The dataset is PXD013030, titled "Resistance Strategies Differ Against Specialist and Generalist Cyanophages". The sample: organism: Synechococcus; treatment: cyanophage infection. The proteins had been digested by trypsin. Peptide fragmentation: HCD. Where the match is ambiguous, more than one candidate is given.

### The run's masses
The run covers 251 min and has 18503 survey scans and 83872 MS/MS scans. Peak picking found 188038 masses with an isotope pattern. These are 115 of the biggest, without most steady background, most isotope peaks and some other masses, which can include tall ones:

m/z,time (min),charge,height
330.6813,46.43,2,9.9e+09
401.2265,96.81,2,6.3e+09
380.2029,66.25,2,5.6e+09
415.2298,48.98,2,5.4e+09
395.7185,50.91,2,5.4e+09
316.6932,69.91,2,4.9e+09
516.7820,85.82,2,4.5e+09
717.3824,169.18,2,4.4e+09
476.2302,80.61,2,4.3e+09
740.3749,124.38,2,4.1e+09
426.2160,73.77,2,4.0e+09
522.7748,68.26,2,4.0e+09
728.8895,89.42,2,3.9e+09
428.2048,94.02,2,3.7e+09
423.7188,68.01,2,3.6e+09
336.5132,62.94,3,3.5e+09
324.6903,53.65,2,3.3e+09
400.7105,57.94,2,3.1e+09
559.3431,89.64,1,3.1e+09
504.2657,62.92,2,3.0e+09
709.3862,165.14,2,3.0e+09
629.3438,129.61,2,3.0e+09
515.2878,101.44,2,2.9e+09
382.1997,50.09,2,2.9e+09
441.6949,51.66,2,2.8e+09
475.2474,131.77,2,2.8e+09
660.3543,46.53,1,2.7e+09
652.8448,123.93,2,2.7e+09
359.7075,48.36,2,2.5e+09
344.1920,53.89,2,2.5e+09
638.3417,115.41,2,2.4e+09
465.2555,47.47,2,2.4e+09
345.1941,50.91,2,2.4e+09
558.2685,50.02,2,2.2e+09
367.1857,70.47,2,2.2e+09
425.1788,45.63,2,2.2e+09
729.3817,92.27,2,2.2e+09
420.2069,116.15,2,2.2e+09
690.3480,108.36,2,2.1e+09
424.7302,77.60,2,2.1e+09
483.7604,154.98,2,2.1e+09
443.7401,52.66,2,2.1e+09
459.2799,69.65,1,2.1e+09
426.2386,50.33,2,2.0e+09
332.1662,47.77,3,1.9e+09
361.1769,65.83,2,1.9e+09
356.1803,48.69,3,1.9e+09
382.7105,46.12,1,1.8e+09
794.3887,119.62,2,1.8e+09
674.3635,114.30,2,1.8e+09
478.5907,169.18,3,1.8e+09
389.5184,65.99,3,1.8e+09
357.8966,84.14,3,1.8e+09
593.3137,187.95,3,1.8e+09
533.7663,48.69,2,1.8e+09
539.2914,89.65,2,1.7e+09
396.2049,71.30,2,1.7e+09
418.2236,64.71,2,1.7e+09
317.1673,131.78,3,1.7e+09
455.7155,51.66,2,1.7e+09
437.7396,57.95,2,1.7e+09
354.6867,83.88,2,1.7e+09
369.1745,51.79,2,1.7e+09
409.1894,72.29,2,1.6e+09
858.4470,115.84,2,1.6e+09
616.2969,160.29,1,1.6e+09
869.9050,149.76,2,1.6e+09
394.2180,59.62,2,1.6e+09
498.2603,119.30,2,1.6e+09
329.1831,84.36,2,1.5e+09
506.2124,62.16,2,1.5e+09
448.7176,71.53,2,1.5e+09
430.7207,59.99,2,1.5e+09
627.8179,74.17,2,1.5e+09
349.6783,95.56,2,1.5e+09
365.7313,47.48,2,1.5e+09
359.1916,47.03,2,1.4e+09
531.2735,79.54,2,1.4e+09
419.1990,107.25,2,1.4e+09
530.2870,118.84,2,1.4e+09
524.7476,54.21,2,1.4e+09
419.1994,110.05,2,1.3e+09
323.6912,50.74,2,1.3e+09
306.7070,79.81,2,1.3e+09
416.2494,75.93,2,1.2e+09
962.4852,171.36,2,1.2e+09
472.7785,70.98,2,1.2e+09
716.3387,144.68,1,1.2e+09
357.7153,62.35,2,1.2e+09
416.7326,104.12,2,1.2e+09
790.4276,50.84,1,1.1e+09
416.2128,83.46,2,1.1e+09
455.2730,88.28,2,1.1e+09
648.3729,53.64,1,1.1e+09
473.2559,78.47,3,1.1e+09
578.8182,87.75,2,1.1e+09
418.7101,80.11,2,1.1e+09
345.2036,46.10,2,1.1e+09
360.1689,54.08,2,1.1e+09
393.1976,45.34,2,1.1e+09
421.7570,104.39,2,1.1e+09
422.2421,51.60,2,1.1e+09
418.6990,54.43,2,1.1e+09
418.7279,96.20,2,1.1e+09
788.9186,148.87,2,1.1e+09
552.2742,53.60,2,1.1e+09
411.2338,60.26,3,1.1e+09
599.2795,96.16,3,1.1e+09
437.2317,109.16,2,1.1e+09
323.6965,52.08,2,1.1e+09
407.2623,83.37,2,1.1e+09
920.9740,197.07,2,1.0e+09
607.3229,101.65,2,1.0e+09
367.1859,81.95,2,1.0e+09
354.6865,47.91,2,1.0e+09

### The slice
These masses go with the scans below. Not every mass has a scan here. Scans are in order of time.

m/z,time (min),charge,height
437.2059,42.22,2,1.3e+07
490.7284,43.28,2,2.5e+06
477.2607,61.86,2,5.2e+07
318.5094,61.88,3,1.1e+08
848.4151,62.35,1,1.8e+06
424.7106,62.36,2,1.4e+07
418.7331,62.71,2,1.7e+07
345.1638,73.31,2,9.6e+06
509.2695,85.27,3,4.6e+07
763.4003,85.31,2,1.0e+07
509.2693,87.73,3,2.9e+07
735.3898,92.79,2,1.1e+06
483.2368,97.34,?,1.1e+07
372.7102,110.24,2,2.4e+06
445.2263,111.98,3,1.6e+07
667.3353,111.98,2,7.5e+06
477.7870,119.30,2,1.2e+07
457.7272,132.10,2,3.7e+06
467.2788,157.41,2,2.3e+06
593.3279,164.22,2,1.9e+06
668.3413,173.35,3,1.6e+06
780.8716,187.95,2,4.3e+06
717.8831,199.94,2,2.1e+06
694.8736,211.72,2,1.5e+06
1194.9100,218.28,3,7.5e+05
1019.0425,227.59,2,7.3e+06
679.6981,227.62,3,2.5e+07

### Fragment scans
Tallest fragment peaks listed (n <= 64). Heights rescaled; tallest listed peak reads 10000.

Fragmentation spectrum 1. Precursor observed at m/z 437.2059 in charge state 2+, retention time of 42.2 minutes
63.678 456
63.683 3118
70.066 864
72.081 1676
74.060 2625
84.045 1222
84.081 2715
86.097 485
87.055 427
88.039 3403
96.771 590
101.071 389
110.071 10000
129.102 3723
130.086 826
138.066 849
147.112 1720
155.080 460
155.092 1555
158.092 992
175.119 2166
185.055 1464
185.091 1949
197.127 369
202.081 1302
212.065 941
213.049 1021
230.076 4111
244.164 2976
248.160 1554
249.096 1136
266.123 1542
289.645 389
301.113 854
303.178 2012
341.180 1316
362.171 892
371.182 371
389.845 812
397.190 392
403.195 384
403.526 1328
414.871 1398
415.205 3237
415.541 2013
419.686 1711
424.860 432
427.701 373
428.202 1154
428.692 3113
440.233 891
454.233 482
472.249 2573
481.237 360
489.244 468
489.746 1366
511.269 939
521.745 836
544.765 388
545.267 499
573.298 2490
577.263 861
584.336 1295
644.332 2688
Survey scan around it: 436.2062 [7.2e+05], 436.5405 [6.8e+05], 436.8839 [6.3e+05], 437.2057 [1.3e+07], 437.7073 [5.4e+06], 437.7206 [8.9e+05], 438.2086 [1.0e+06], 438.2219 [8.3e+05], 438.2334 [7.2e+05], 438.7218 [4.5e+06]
Assignments: imm T = 74.060, imm K-NH3 = 84.081, imm N = 87.055, a1 = 88.039, imm H = 110.071, y1-H2O = 129.102, y1-NH3 = 130.086, y1 = 147.112, a2 = 202.081, b2-H2O = 212.065, b2-NH3 = 213.049, b2 = 230.076, y2 = 248.160, b3 = 301.113, y7-NH3++ = 371.182, precursor-H2O++ = 428.202, precursor-NH3++ = 428.692, y4-H2O = 454.233, y4 = 472.249, y5 = 573.298, y6 = 644.332
Leading candidate: DNATSHTK
How sure: high

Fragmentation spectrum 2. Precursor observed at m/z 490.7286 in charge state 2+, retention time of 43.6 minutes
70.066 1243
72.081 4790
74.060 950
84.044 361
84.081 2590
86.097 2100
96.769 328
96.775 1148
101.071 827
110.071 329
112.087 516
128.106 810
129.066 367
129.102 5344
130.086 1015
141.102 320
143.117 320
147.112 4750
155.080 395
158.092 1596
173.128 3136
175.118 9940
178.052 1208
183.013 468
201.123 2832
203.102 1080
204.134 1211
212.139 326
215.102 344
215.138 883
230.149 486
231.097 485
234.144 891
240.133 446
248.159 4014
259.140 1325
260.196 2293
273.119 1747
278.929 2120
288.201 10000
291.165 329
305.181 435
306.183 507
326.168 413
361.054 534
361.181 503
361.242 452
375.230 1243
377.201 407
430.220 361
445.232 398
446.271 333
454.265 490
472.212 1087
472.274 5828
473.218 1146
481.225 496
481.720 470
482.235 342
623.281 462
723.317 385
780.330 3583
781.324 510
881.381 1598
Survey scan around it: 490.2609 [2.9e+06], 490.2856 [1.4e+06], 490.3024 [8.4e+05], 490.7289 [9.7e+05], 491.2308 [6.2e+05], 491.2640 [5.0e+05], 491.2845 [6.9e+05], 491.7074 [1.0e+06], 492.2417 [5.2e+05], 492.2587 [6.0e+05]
Assignments: imm V = 72.081, imm T = 74.060, imm E-H2O = 84.044, imm K-NH3 = 84.081, y1-H2O = 129.102, y1-NH3 = 130.086, y1 = 147.112, a2 = 173.128, b2 = 201.123, a3 = 230.149, b3-H2O = 240.133, y3 = 377.201, precursor-H2O++ = 481.720, y7 = 723.317, y8 = 780.330, y9 = 881.381
Leading candidate: VTGSSGN(deam)TEK
How sure: fairly high

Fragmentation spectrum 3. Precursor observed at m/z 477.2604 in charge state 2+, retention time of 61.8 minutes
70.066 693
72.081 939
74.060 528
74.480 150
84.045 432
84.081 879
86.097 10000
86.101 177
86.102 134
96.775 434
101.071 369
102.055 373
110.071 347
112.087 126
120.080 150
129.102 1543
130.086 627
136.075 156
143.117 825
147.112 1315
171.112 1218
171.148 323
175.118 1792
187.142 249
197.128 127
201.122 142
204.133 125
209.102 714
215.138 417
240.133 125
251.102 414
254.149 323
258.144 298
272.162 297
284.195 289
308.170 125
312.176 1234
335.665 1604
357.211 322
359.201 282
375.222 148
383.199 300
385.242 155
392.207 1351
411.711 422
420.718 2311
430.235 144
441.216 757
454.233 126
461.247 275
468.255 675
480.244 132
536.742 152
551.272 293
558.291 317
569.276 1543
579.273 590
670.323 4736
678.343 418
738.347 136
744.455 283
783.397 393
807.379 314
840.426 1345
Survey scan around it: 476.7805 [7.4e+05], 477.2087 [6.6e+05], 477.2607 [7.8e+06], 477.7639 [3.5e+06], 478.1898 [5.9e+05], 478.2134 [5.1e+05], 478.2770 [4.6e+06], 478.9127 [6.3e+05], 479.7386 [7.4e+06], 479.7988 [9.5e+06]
Assignments: imm T = 74.060, imm E-H2O = 84.045, imm L/I = 86.097, imm Q = 101.071, imm E = 102.055, imm H = 110.071, imm R-NH3 = 112.087, a2 = 143.117, b2 = 171.112, y1 = 175.118, int(IT-CO) = 187.142, int(IT-H2O) = 197.128, int(IT) = 215.138, b3 = 284.195, y2 = 312.176, y5++ = 335.665, y6-H2O++ = 383.199, b4 = 385.242, y6++ = 392.207, y7-H2O++ = 411.711, y7++ = 420.718, y3 = 441.216, precursor-H2O++ = 468.255, y4 = 569.276, y5 = 670.323, y7 = 840.426
Leading candidate: LGITQEHR
How sure: high

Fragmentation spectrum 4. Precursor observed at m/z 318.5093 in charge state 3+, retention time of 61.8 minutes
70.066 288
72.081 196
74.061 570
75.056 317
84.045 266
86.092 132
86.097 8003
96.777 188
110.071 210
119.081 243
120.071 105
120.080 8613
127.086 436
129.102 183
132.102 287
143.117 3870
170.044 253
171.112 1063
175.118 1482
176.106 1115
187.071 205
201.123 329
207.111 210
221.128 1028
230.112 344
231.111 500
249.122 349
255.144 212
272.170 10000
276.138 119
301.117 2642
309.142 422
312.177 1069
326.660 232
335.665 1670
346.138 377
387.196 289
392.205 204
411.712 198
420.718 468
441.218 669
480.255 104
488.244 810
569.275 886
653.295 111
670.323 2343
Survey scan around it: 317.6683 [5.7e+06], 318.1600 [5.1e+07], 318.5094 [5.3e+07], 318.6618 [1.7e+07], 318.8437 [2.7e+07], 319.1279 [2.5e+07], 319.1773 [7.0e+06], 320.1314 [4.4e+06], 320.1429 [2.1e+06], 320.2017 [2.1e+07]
Same neutral mass as scan 3, in a different charge state and at about the same time. Recurring here: that scan's y1, y2, y3, y4, y5, y5++, y6++ and y7++.
Assignments: imm T = 74.061, imm E-H2O = 84.045, imm L/I = 86.097, imm H = 110.071, a2 = 143.117, b2 = 171.112, y1 = 175.118, int(TQ) = 230.112, y4-H2O++ = 276.138, y2 = 312.177, y5-H2O++ = 326.660, y5++ = 335.665, y6++ = 392.205, y7-H2O++ = 411.712, y7++ = 420.718, y3 = 441.218, y4 = 569.275, y5-NH3 = 653.295, y5 = 670.323
Leading candidate: LGITQEHR
How sure: high

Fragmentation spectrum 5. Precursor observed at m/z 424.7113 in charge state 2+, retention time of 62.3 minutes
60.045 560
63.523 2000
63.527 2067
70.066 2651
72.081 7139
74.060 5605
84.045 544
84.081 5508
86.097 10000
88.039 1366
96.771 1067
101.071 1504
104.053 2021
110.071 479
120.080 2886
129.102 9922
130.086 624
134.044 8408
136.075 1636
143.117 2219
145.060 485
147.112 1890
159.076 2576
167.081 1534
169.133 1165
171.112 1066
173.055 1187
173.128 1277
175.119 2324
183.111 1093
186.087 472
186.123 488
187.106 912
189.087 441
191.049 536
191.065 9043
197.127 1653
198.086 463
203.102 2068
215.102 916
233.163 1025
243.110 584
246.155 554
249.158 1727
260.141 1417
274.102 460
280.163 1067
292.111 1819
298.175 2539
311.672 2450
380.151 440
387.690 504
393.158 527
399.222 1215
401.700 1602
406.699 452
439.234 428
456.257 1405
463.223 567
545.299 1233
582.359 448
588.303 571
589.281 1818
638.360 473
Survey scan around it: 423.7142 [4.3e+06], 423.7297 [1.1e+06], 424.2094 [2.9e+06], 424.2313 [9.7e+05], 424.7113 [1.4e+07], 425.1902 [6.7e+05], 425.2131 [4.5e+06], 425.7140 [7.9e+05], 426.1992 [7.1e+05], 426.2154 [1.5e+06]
Assignments: imm P = 70.066, imm V = 72.081, imm T = 74.060, imm K-NH3 = 84.081, imm D = 88.039, imm M = 104.053, y1 = 134.044, y2-H2O = 173.055, y2 = 191.065, b2-NH3 = 243.110, b2 = 260.141, y3-H2O = 274.102, int(PVT-H2O) = 280.163, y3 = 292.111, int(PVT) = 298.175, y4 = 393.158, int(PVTT) = 399.222, b4-NH3 = 439.234, b4 = 456.257, y6 = 589.281
Leading candidate: KMPVTTGD
How sure: high

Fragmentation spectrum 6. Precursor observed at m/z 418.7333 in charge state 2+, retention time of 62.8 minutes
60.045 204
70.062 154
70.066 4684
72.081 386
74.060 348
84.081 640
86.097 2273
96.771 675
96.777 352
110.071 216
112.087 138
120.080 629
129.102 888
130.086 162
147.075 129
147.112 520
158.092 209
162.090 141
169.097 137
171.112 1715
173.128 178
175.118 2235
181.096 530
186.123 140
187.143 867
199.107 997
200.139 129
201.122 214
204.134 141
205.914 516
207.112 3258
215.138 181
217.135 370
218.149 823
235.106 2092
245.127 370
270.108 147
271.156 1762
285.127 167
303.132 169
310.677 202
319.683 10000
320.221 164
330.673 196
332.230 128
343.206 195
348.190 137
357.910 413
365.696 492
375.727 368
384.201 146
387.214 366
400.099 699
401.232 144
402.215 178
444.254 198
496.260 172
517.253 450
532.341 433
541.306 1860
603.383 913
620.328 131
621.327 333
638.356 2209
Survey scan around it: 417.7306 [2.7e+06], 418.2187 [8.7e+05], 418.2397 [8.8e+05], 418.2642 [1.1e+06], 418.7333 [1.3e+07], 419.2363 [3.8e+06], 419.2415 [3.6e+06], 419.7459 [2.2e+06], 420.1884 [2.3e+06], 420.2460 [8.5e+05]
Assignments: imm P = 70.066, imm T = 74.060, imm R-NH3 = 112.087, y1-NH3 = 158.092, int(AP) = 169.097, a2 = 171.112, y1 = 175.118, b2-H2O = 181.096, b2 = 199.107, y5++ = 271.156, y6-H2O++ = 310.677, y6++ = 319.683, y3 = 343.206, y4 = 444.254, y5 = 541.306, y6-NH3 = 621.327, y6 = 638.356
Leading candidate: PTPPTAPR
How sure: high

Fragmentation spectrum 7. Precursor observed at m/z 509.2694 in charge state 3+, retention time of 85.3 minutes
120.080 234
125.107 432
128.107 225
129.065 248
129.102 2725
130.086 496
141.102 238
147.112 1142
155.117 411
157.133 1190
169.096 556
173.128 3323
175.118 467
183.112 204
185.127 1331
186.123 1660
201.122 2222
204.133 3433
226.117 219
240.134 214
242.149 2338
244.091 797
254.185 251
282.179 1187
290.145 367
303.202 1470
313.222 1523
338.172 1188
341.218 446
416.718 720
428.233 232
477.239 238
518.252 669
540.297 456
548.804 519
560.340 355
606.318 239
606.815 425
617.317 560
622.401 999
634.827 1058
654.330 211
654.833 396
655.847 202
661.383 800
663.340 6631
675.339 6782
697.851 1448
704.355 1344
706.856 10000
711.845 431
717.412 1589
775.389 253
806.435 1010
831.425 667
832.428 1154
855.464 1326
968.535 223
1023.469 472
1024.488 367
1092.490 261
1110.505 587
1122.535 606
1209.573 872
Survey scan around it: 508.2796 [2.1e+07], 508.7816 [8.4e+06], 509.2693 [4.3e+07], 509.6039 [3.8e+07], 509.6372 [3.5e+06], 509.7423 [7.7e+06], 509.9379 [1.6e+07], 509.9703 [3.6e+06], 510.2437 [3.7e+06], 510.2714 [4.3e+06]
Assignments: y1-H2O = 129.102, y1-NH3 = 130.086, y1 = 147.112, a2 = 173.128, b2-H2O = 183.112, y2-H2O = 186.123, b2 = 201.122, y2 = 204.133, b3-H2O = 240.134, int(QL) = 242.149, int(DQ) = 244.091, y3 = 303.202, y8++ = 428.233, y10-NH3++ = 540.297, y10++ = 548.804, y6 = 560.340, y11++ = 606.318, y12++ = 634.827, y13-H2O++ = 654.330, y13-NH3++ = 654.833, y7 = 661.383, y13++ = 663.340, y14-H2O++ = 697.851, y14++ = 706.856, y8 = 855.464, y9 = 968.535, b10 = 1023.469
Leading candidate: LSGGDQLH(cam)TGTVVGK
How sure: fairly high

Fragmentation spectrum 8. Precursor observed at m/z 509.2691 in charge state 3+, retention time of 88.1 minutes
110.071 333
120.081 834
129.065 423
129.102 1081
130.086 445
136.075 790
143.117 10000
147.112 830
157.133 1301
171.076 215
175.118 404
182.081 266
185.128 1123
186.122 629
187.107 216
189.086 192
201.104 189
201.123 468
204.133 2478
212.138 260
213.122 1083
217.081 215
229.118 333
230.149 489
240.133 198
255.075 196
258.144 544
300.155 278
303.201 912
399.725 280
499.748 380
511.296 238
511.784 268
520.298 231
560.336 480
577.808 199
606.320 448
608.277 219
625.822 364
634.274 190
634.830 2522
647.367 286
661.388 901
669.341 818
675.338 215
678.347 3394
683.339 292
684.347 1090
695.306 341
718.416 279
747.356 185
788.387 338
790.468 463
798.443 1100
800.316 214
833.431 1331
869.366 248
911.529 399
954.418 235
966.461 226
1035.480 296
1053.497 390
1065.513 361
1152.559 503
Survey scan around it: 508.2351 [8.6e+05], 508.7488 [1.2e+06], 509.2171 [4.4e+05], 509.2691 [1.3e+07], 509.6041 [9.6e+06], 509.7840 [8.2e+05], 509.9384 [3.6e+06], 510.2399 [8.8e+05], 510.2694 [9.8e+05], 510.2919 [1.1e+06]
Same precursor as scan 7, but 3 min later. A modification may sit on another residue here, which would move the fragments between the two sites. Shared peaks include scan 7's y1, y2, y3, y6 and y7.
Assignments: imm H = 110.071, y1-H2O = 129.102, y1-NH3 = 130.086, a1 = 143.117, y1 = 147.112, y2-H2O = 186.122, y2-NH3 = 187.107, int(TV) = 201.123, y2 = 204.133, a2 = 230.149, b2-H2O = 240.133, b2 = 258.144, y3 = 303.201, y8++ = 399.725, y10-H2O++ = 511.296, y10-NH3++ = 511.784, y10++ = 520.298, y6 = 560.336, y11++ = 577.808, y12++ = 606.320, y13-H2O++ = 625.822, y13++ = 634.830, y7 = 661.388, y14-H2O++ = 669.341, y14++ = 678.347, y8 = 798.443, y9 = 911.529, b9 = 966.461
Leading candidate: (cam)-LSGGDQLHTGTVVGK
How sure: fairly high

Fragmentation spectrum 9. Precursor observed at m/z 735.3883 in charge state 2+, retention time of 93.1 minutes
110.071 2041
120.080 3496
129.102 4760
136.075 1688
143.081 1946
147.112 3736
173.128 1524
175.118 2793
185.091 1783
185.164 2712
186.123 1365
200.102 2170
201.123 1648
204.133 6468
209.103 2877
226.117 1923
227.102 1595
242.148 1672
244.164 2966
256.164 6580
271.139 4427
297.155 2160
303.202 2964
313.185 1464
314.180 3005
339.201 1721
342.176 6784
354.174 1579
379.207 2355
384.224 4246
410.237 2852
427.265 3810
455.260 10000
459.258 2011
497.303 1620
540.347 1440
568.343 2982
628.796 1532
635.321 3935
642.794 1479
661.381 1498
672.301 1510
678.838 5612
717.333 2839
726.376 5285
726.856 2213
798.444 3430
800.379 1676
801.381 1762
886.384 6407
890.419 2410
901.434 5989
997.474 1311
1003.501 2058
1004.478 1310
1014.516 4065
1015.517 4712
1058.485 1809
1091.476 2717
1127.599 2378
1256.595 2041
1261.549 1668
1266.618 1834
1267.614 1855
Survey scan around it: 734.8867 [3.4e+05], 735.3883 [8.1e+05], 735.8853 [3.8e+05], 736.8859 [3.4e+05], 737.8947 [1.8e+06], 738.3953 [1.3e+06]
Compared with scan 8, this peptide measures about 56.02 Da lighter. Recurring here: that scan's y1, y2, y3, y7 and y8.
Assignments: imm H = 110.071, y1-H2O = 129.102, y1 = 147.112, a2 = 173.128, y2-H2O = 186.123, b2 = 201.123, y2 = 204.133, int(VVG) = 256.164, b4-H2O = 297.155, y3 = 303.202, y13++ = 635.321, y7 = 661.381, y14++ = 678.838, precursor-H2O++ = 726.376, y8 = 798.444, b13 = 1266.618, b13 iso1 = 1267.614
Leading candidate: LSGGDQ(deam)LHTGTVVGK
How sure: fairly high

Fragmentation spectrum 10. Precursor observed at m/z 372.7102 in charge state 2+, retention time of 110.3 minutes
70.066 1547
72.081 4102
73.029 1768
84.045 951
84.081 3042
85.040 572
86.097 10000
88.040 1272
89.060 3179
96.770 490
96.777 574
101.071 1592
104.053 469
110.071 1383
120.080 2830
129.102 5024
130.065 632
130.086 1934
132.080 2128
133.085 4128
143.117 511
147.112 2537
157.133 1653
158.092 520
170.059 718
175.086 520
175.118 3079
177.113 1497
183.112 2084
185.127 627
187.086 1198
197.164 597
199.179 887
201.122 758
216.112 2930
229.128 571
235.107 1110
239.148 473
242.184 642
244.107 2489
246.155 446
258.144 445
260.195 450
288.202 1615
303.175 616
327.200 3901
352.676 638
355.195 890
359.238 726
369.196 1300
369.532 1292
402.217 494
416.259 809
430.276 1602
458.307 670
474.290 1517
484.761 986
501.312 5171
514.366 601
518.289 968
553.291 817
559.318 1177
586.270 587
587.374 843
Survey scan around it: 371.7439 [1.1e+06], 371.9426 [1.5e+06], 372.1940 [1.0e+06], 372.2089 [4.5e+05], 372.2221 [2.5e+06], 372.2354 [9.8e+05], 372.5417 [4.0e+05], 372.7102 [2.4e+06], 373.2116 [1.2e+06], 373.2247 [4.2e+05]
Assignments: imm L/I = 86.097, y1-NH3 = 158.092, y1 = 175.118, a2 = 216.112, y2-NH3 = 229.128, b2 = 244.107, y2 = 246.155, int(AAIA) = 327.200, y3 = 359.238, y4 = 430.276, y5 = 501.312
Leading candidate: GWAAIAR
How sure: high

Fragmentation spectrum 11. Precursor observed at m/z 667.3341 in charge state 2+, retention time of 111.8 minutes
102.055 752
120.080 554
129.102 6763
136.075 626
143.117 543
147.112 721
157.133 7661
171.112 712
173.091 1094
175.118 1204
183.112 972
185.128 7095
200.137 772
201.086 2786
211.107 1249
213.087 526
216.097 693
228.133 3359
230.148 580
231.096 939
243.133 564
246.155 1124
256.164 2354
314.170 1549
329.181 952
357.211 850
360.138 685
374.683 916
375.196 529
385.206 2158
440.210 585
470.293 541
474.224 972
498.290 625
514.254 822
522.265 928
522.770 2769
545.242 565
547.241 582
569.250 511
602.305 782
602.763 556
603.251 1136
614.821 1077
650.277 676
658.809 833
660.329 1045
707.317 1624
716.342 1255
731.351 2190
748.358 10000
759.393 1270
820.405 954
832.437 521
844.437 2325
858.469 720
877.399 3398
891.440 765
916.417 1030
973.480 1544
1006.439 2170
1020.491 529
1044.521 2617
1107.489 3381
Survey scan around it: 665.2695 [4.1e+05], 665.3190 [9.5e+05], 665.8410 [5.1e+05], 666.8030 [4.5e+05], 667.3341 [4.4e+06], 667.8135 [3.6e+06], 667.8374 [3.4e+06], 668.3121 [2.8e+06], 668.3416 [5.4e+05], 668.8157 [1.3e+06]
Assignments: imm E = 102.055, a2 = 143.117, b2 = 171.112, y1 = 175.118, a3 = 200.137, b3 = 228.133, y4 = 547.241, y5 = 660.329, y6 = 759.393, y7 = 858.469
Leading candidate: LGGSC(cam)VVLDQER isolated at M+1
How sure: fairly high

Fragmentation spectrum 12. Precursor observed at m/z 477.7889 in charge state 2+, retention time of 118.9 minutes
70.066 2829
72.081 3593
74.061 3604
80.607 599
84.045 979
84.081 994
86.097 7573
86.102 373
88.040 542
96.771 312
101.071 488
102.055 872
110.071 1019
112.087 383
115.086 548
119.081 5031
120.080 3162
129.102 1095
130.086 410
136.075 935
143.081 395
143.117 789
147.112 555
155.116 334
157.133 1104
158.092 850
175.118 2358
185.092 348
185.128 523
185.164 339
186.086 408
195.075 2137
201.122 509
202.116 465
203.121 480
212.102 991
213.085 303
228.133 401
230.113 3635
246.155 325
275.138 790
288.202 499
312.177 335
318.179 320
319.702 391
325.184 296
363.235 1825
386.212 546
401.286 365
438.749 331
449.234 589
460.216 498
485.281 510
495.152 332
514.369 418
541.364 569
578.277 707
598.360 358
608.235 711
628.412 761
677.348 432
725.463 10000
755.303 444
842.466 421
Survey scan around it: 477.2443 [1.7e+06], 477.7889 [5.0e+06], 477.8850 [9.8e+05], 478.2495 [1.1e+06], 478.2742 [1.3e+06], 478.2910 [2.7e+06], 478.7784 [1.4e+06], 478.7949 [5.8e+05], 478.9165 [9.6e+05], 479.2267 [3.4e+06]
Assignments: imm P = 70.066, a1 = 74.061, imm Q-NH3 = 84.045, imm L/I = 86.097, imm Q = 101.071, imm R-NH3 = 112.087, y1-NH3 = 158.092, y1 = 175.118, a2 = 202.116, b2-H2O = 212.102, b2-NH3 = 213.085, int(NL) = 228.133, b2 = 230.113, y2 = 288.202, int(PNL) = 325.184, y6++ = 363.235, y3 = 401.286, y4 = 514.369, y5 = 628.412, y6 = 725.463
Leading candidate: TQPNLLIR
How sure: high

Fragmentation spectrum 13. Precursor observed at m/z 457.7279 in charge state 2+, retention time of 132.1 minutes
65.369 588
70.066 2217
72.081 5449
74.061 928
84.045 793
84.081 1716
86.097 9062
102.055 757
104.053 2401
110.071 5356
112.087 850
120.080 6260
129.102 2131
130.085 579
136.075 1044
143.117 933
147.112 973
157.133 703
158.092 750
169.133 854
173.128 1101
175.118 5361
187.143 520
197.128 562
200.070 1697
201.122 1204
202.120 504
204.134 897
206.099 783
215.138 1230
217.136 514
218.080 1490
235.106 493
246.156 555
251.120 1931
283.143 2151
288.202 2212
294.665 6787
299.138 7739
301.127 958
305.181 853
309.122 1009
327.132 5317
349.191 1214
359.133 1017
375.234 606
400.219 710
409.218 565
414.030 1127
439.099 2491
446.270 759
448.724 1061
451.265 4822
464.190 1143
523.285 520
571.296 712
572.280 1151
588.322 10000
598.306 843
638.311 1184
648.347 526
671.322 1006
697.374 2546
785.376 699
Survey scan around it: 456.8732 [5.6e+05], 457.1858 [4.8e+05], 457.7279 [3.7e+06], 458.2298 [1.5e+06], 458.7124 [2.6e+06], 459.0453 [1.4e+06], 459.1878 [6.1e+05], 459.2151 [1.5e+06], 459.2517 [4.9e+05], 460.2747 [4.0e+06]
Assignments: nothing assigned
Leading candidate: unidentified

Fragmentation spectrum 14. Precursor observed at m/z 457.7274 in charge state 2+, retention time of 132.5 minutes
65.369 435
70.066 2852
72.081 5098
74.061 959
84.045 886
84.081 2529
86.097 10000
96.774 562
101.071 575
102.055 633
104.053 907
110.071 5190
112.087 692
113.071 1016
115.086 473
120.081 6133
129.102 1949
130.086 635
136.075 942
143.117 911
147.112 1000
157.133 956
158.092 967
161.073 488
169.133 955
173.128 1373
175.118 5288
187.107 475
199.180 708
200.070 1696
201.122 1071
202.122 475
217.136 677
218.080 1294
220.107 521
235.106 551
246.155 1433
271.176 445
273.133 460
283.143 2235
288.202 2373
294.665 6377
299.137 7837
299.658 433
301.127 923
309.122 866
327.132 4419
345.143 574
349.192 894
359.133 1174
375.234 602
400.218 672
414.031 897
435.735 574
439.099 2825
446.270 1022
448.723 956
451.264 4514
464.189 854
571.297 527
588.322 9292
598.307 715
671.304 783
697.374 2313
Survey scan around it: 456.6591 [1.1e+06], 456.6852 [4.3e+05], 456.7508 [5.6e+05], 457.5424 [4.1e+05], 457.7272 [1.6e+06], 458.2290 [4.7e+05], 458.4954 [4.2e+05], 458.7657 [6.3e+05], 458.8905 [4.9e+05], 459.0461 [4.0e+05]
Assignments: nothing assigned
Leading candidate: unknown

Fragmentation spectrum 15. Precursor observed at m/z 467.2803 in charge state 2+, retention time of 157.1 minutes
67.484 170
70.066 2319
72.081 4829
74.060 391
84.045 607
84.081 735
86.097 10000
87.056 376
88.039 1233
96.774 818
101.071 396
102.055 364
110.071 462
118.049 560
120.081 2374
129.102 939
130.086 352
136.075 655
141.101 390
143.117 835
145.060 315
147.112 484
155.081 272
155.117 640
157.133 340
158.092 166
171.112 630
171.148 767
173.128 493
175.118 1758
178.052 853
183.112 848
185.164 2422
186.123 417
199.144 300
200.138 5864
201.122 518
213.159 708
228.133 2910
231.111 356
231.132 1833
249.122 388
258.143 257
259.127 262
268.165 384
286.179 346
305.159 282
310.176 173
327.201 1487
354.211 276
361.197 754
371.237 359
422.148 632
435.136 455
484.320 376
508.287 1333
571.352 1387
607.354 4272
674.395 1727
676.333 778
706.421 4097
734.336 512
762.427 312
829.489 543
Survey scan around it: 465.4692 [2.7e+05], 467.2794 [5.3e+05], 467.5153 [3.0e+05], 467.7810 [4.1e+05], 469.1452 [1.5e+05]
Assignments: imm V = 72.081, imm L/I = 86.097, a1 = 87.056, imm F = 120.081, y1-NH3 = 158.092, int(VV-CO) = 171.148, y1 = 175.118, int(LV-CO) = 185.164, int(VV) = 199.144, a2 = 200.138, int(LV) = 213.159, b2 = 228.133, y2-NH3 = 305.159, b3-NH3 = 310.176, b3 = 327.201, y4 = 508.287, y5 = 607.354, y6 = 706.421
Leading candidate: NLVVSVFR
How sure: high

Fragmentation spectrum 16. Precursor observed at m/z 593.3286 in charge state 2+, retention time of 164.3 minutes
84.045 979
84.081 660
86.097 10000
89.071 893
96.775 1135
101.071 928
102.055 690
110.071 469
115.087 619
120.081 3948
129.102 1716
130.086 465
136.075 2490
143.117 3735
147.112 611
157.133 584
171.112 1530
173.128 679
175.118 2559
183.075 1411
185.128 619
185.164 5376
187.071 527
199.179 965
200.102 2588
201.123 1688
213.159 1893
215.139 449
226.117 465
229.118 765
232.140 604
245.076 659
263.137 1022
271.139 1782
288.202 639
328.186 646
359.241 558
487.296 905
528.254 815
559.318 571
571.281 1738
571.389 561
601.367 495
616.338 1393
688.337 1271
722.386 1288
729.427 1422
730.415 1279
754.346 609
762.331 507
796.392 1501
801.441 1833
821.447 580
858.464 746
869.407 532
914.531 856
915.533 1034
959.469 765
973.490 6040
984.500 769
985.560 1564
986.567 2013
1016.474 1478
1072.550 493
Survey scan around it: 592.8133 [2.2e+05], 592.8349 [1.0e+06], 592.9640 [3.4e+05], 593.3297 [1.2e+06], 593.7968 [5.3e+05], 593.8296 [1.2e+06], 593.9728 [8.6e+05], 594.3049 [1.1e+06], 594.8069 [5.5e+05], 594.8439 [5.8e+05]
Assignments: imm E-H2O = 84.045, imm L/I = 86.097, imm Q = 101.071, imm E = 102.055, y1 = 175.118, a2 = 185.164, b2 = 213.159, y2 = 288.202, b3 = 328.186, y3 = 359.241, y4 = 487.296, y5 = 616.338, y6 = 729.427, y7 = 858.464, y8 = 973.490, y9 = 1072.550
Leading candidate: LVDELEQALR
How sure: high
Further peaks fit a co-eluting peptide: AQALAEALLER, 2+, precursor 592.84. Ions: b2 = 200.102, b3 = 271.139, y5 = 601.367, y7 = 801.441, y8 = 914.531, y9 = 985.560

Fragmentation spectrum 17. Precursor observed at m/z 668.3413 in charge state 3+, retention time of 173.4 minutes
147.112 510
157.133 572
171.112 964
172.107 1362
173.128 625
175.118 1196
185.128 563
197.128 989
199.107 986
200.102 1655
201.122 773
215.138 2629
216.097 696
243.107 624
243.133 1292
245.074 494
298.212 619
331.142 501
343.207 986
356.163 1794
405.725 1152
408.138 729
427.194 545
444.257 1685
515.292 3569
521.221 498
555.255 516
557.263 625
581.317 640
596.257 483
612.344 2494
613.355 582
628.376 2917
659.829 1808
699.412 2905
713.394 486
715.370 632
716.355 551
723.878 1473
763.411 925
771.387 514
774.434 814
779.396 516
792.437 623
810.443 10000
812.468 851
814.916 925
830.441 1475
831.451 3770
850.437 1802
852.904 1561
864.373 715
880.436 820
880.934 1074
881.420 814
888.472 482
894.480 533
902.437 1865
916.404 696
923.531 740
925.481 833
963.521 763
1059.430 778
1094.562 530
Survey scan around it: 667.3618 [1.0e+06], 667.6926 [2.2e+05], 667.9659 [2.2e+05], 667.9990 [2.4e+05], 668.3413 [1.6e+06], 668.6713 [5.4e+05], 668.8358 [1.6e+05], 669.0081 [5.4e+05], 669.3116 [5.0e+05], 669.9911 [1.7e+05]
Assignments: y3++ = 172.107, y1 = 175.118, b2 = 216.097, int(LAL) = 298.212, y3 = 343.207, y4 = 444.257, y5 = 515.292, b5 = 557.263, y11++ = 581.317, y6 = 628.376, y7 = 699.412, y14-NH3++ = 715.370, y14++ = 723.878, y16++ = 830.441
Leading candidate: TNQNVGLDPETLALATPAR + a sodium ion in place of a proton (+21.982 Da) (site open)
How sure: fairly high

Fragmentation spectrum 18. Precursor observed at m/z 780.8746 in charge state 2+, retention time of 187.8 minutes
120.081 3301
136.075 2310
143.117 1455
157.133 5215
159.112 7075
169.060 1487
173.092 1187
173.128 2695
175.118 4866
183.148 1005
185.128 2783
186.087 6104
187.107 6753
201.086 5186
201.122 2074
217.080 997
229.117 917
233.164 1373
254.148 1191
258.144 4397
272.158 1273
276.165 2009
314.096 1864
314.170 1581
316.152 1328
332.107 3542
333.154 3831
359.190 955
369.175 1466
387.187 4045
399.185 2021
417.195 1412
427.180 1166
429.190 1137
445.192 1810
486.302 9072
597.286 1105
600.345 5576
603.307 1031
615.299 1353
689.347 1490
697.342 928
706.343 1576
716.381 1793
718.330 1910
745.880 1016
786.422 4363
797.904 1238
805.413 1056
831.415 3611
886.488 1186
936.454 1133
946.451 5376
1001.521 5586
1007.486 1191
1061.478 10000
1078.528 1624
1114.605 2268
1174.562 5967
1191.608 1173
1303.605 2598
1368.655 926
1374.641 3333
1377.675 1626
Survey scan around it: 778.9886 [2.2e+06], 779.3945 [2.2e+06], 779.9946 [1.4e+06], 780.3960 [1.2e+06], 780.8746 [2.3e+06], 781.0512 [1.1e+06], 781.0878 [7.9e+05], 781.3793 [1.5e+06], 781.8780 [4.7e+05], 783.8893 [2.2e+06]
Assignments: a2 = 159.112, int(AE-CO) = 173.092, y1 = 175.118, b2 = 187.107, int(AE) = 201.086, int(LD-CO) = 201.122, int(LD) = 229.117, b3 = 258.144, y2 = 276.165, int(AEL) = 314.170, a4 = 359.190, b4-H2O = 369.175, b4 = 387.187, y4 = 486.302, b6-H2O = 597.286, y5 = 600.345, b6 = 615.299, y6 = 786.422, y7 = 946.451, y8 = 1061.478, y9 = 1174.562, y10 = 1303.605, y11 = 1374.641
Leading candidate: SVAELDC(cam)WNPLTR
How sure: high

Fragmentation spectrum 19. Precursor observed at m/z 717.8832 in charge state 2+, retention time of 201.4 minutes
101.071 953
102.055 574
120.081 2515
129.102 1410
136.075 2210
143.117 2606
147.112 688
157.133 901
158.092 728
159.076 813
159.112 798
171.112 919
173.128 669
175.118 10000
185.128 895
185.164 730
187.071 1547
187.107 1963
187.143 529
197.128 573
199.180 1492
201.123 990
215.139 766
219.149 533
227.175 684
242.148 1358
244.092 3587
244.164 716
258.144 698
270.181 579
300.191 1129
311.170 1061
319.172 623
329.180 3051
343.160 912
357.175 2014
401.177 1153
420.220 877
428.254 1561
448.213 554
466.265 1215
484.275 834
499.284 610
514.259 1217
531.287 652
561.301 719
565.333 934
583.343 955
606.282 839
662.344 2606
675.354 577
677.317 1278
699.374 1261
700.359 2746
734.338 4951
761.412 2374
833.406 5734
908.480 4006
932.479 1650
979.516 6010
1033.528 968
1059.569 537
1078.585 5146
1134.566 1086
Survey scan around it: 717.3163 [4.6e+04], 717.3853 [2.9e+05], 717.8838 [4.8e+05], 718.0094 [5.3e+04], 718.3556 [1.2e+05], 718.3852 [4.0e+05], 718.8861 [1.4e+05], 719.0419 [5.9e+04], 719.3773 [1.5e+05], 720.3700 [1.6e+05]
Assignments: imm E = 102.055, imm F = 120.081, int(GI-CO) = 143.117, y1-NH3 = 158.092, a2 = 159.076, int(GI) = 171.112, int(VT-CO) = 173.128, y1 = 175.118, b2 = 187.071, int(TL-CO) = 187.143, int(TL-H2O) = 197.128, int(VT) = 201.123, int(TL) = 215.139, b3 = 244.092, int(GIV) = 270.181, y3 = 319.172, a4 = 329.180, b4 = 357.175, y4 = 448.213, y10-NH3++ = 531.287, y5 = 561.301, y6 = 662.344, y7 = 761.412, y8 = 908.480, y9 = 979.516, y10 = 1078.585
Leading candidate: GEGIVAFVTLESGR
How sure: high

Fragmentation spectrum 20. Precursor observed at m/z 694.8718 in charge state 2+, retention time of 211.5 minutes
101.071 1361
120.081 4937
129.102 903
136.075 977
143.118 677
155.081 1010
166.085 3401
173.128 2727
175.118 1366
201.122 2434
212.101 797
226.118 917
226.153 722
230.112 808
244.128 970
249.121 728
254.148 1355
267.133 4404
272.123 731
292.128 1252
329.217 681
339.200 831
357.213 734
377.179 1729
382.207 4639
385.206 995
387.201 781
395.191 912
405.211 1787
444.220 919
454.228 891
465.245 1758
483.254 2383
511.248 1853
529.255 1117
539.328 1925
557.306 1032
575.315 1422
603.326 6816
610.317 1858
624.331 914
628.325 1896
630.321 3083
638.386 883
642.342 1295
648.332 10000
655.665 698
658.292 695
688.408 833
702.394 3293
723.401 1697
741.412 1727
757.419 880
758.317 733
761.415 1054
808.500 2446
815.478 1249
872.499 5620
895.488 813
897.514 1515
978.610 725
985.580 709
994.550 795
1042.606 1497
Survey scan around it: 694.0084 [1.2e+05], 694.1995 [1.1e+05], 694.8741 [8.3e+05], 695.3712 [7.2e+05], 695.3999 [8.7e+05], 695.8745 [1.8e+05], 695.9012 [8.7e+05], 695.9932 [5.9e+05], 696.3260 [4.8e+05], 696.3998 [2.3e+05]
Assignments: imm Q = 101.071, imm F = 120.081, a2 = 129.102, int(PG) = 155.081, y1 = 166.085, int(SI-CO) = 173.128, int(SI) = 201.122, int(QT-H2O) = 212.101, b3-H2O = 226.118, int(QT) = 230.112, b3 = 244.128, y2-H2O = 249.121, int(PGV) = 254.148, y2 = 267.133, int(GDV) = 272.123, a4 = 329.217, b4-H2O = 339.200, b4 = 357.213, y3-H2O = 377.179, int(PGVQ) = 382.207, int(IGDV) = 385.206, y3 = 395.191, int(PGVQT) = 483.254, b6-H2O = 511.248, b6 = 529.255, b7-H2O = 610.317, b7 = 628.325, y6-H2O = 630.321, y6 = 648.332, b8-H2O = 723.401, b8 = 741.412, y7 = 761.415, b10 = 895.488, b11 = 994.550
Leading candidate: VGSIGDVIPGVQTF
How sure: high

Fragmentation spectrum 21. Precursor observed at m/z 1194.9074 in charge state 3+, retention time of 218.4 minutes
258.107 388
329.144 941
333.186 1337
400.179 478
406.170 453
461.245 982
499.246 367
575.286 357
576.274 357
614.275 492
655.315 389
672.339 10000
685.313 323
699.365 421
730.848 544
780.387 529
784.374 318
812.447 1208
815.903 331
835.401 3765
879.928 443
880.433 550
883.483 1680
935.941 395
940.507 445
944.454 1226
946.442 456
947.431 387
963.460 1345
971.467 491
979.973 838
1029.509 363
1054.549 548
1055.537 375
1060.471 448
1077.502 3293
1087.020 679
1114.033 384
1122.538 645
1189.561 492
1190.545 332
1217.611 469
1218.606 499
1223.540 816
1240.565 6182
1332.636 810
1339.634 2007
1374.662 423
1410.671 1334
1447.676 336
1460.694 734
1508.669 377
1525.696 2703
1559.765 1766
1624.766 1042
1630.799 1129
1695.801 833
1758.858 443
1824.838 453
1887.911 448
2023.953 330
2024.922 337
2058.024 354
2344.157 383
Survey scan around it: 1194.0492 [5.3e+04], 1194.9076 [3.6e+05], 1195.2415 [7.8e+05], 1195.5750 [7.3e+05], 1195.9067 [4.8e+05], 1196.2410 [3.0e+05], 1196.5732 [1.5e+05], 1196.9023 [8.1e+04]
Assignments: int(QE) = 258.107, int(AQE) = 329.144, y3 = 333.186, int(AQEA) = 400.179, int(YNQ) = 406.170, y5 = 461.245, y6 = 575.286, y7-NH3 = 655.315, y7 = 672.339, b6 = 699.365, b13++ = 730.848, b14++ = 780.387, b7 = 812.447, b15++ = 815.903, y8 = 835.401, b16++ = 879.928, b16++ iso1 = 880.433, b8 = 883.483, b17-NH3++ = 935.941, b9 = 940.507, b17++ = 944.454, y9-NH3 = 946.442, y9 = 963.460, b18-NH3++ = 971.467, b18++ = 979.973, b19++ = 1029.509, b10 = 1054.549, y10-NH3 = 1060.471, y10 = 1077.502, b20++ = 1087.020, b21-NH3++ = 1114.033, b21++ = 1122.538, b11 = 1217.611, b11 iso1 = 1218.606, y11-NH3 = 1223.540, y11 = 1240.565, b12 = 1332.636, y12 = 1339.634, b25++ = 1374.662, y13 = 1410.671, b26-NH3++ = 1447.676, b13 = 1460.694, y14-NH3 = 1508.669, y14 = 1525.696, b14 = 1559.765, y15 = 1624.766, b15 = 1630.799, y16 = 1695.801, b16 = 1758.858, y17 = 1824.838, b17 = 1887.911, y19 = 2023.953
Leading candidate: LEAAEK(cam)LAGNYDQVAQEAVDAVYNQYPNGATGR
How sure: low
Other contenders: LEAAE(cam)KLAGNYDQVAQEAVDAVYNQYPNGATGR [very low]; LE(cam)AAEKLAGNYDQVAQEAVDAVYNQYPNGATGR [very low]

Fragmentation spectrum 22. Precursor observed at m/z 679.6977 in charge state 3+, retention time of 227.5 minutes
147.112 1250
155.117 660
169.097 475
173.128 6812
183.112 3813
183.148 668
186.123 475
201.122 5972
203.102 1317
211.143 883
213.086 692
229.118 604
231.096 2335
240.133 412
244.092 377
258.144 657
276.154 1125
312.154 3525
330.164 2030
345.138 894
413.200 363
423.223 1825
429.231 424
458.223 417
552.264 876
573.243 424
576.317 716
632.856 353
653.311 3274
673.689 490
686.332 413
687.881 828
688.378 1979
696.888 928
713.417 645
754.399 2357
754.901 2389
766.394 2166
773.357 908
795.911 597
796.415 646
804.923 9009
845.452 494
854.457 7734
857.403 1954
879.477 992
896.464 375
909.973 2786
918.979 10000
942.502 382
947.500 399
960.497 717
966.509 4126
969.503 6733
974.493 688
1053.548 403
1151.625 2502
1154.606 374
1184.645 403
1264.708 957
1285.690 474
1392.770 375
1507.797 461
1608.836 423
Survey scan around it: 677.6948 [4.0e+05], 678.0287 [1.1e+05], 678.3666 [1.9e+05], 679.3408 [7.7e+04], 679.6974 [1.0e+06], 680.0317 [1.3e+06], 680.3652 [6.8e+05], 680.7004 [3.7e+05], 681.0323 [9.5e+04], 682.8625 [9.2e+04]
Assignments: y1 = 147.112, a2 = 173.128, b2-H2O = 183.112, b2 = 201.122, int(TE-CO) = 203.102, int(TE-H2O) = 213.086, int(EV) = 229.118, int(TE) = 231.096, int(DQ) = 244.092, y2-H2O = 258.144, y2 = 276.154, b3-H2O = 312.154, b3 = 330.164, int(TDQ) = 345.138, y3 = 423.223, b4 = 429.231, int(TDQL) = 458.223, y4 = 552.264, y9++ = 576.317, y10++ = 632.856, y5 = 653.311, precursor-H2O+++ = 673.689, y11-H2O++ = 687.881, y11-NH3++ = 688.378, y11++ = 696.888, y12++ = 754.399, y12++ iso1 = 754.901, y6 = 766.394, b7 = 773.357, y13-H2O++ = 795.911, y13-NH3++ = 796.415, y13++ = 804.923, y14-H2O++ = 845.452, y14++ = 854.457, y7 = 879.477, y15-H2O++ = 909.973, y15++ = 918.979, y16-H2O++ = 960.497, y8 = 966.509, y16++ = 969.503, b9-H2O = 1053.548, y9 = 1151.625, y10 = 1264.708, y11 = 1392.770, y12 = 1507.797, y13 = 1608.836
Leading candidate: VTEVTDQLK(cam)SLITEFEK
How sure: fairly high

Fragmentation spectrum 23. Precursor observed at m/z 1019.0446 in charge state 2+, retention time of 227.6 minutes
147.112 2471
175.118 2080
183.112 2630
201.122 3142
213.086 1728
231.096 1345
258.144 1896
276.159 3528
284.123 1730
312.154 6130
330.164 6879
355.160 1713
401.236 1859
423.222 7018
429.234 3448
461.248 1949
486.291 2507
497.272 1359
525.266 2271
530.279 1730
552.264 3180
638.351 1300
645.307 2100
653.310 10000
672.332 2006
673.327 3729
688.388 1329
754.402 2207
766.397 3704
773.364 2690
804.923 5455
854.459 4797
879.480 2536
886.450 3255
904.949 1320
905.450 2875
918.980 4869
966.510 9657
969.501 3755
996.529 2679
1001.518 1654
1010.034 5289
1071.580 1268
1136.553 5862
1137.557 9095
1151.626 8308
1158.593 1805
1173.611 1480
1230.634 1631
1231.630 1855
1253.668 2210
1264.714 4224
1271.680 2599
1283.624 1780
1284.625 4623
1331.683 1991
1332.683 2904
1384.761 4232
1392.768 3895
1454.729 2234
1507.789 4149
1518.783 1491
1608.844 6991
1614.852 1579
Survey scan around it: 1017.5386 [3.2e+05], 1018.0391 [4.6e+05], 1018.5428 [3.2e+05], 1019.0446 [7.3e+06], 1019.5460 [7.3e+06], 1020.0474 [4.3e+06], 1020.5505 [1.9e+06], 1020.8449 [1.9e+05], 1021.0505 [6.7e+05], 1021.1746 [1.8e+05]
Same neutral mass as scan 22, at another charge and at about the same time. Recurring here: that scan's y11, y12, y12++, y13, y13++, y14++, y15++ and y16++.
Assignments: y1 = 147.112, b2-H2O = 183.112, b2 = 201.122, int(TE-H2O) = 213.086, int(TE) = 231.096, y2-H2O = 258.144, b3-H2O = 312.154, b3 = 330.164, a4 = 401.236, y3 = 423.222, b4 = 429.234, b5 = 530.279, y4 = 552.264, b6 = 645.307, y5 = 653.310, y12++ = 754.402, y6 = 766.397, b7 = 773.364, y13++ = 804.923, y14++ = 854.459, y7 = 879.480, b8 = 886.450, y15++ = 918.980, y8 = 966.510, y16++ = 969.501, precursor-H2O++ = 1010.034, y9 = 1151.626, b10 = 1158.593, b11-H2O = 1253.668, y10 = 1264.714, b11 = 1271.680, b12 = 1384.761, y11 = 1392.768, y12 = 1507.789, y13 = 1608.844, b14 = 1614.852
Leading candidate: VTEVTDQLK(cam)SLITEFEK
How sure: fairly high

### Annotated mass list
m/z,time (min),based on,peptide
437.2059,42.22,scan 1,DNATSHTK
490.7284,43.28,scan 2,VTGSSGN(deam)TEK
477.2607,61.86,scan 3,LGITQEHR
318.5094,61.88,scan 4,LGITQEHR
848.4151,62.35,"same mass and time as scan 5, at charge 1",KMPVTTGD
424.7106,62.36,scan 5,KMPVTTGD
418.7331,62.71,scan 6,PTPPTAPR
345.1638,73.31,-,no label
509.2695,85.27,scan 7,LSGGDQLH(cam)TGTVVGK
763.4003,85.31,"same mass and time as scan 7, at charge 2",LSGGDQLH(cam)TGTVVGK
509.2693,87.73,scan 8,(cam)-LSGGDQLHTGTVVGK
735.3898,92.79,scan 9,LSGGDQ(deam)LHTGTVVGK
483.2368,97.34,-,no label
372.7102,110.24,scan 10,GWAAIAR
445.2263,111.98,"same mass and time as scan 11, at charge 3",LGGSC(cam)VVLDQER isolated at M+1
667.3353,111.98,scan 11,LGGSC(cam)VVLDQER isolated at M+1
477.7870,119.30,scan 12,TQPNLLIR
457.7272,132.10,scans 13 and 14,no label
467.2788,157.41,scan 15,NLVVSVFR
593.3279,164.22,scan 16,LVDELEQALR
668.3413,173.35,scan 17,"TNQNVGLDPETLALATPAR and a sodium ion in place of a proton (+21.982 Da), position not fixed by the fragments"
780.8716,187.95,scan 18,SVAELDC(cam)WNPLTR
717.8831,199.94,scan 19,GEGIVAFVTLESGR
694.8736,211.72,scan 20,VGSIGDVIPGVQTF
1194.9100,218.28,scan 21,LEAAEK(cam)LAGNYDQVAQEAVDAVYNQYPNGATGR (only a guess)
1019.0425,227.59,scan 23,VTEVTDQLK(cam)SLITEFEK
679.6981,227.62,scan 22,VTEVTDQLK(cam)SLITEFEK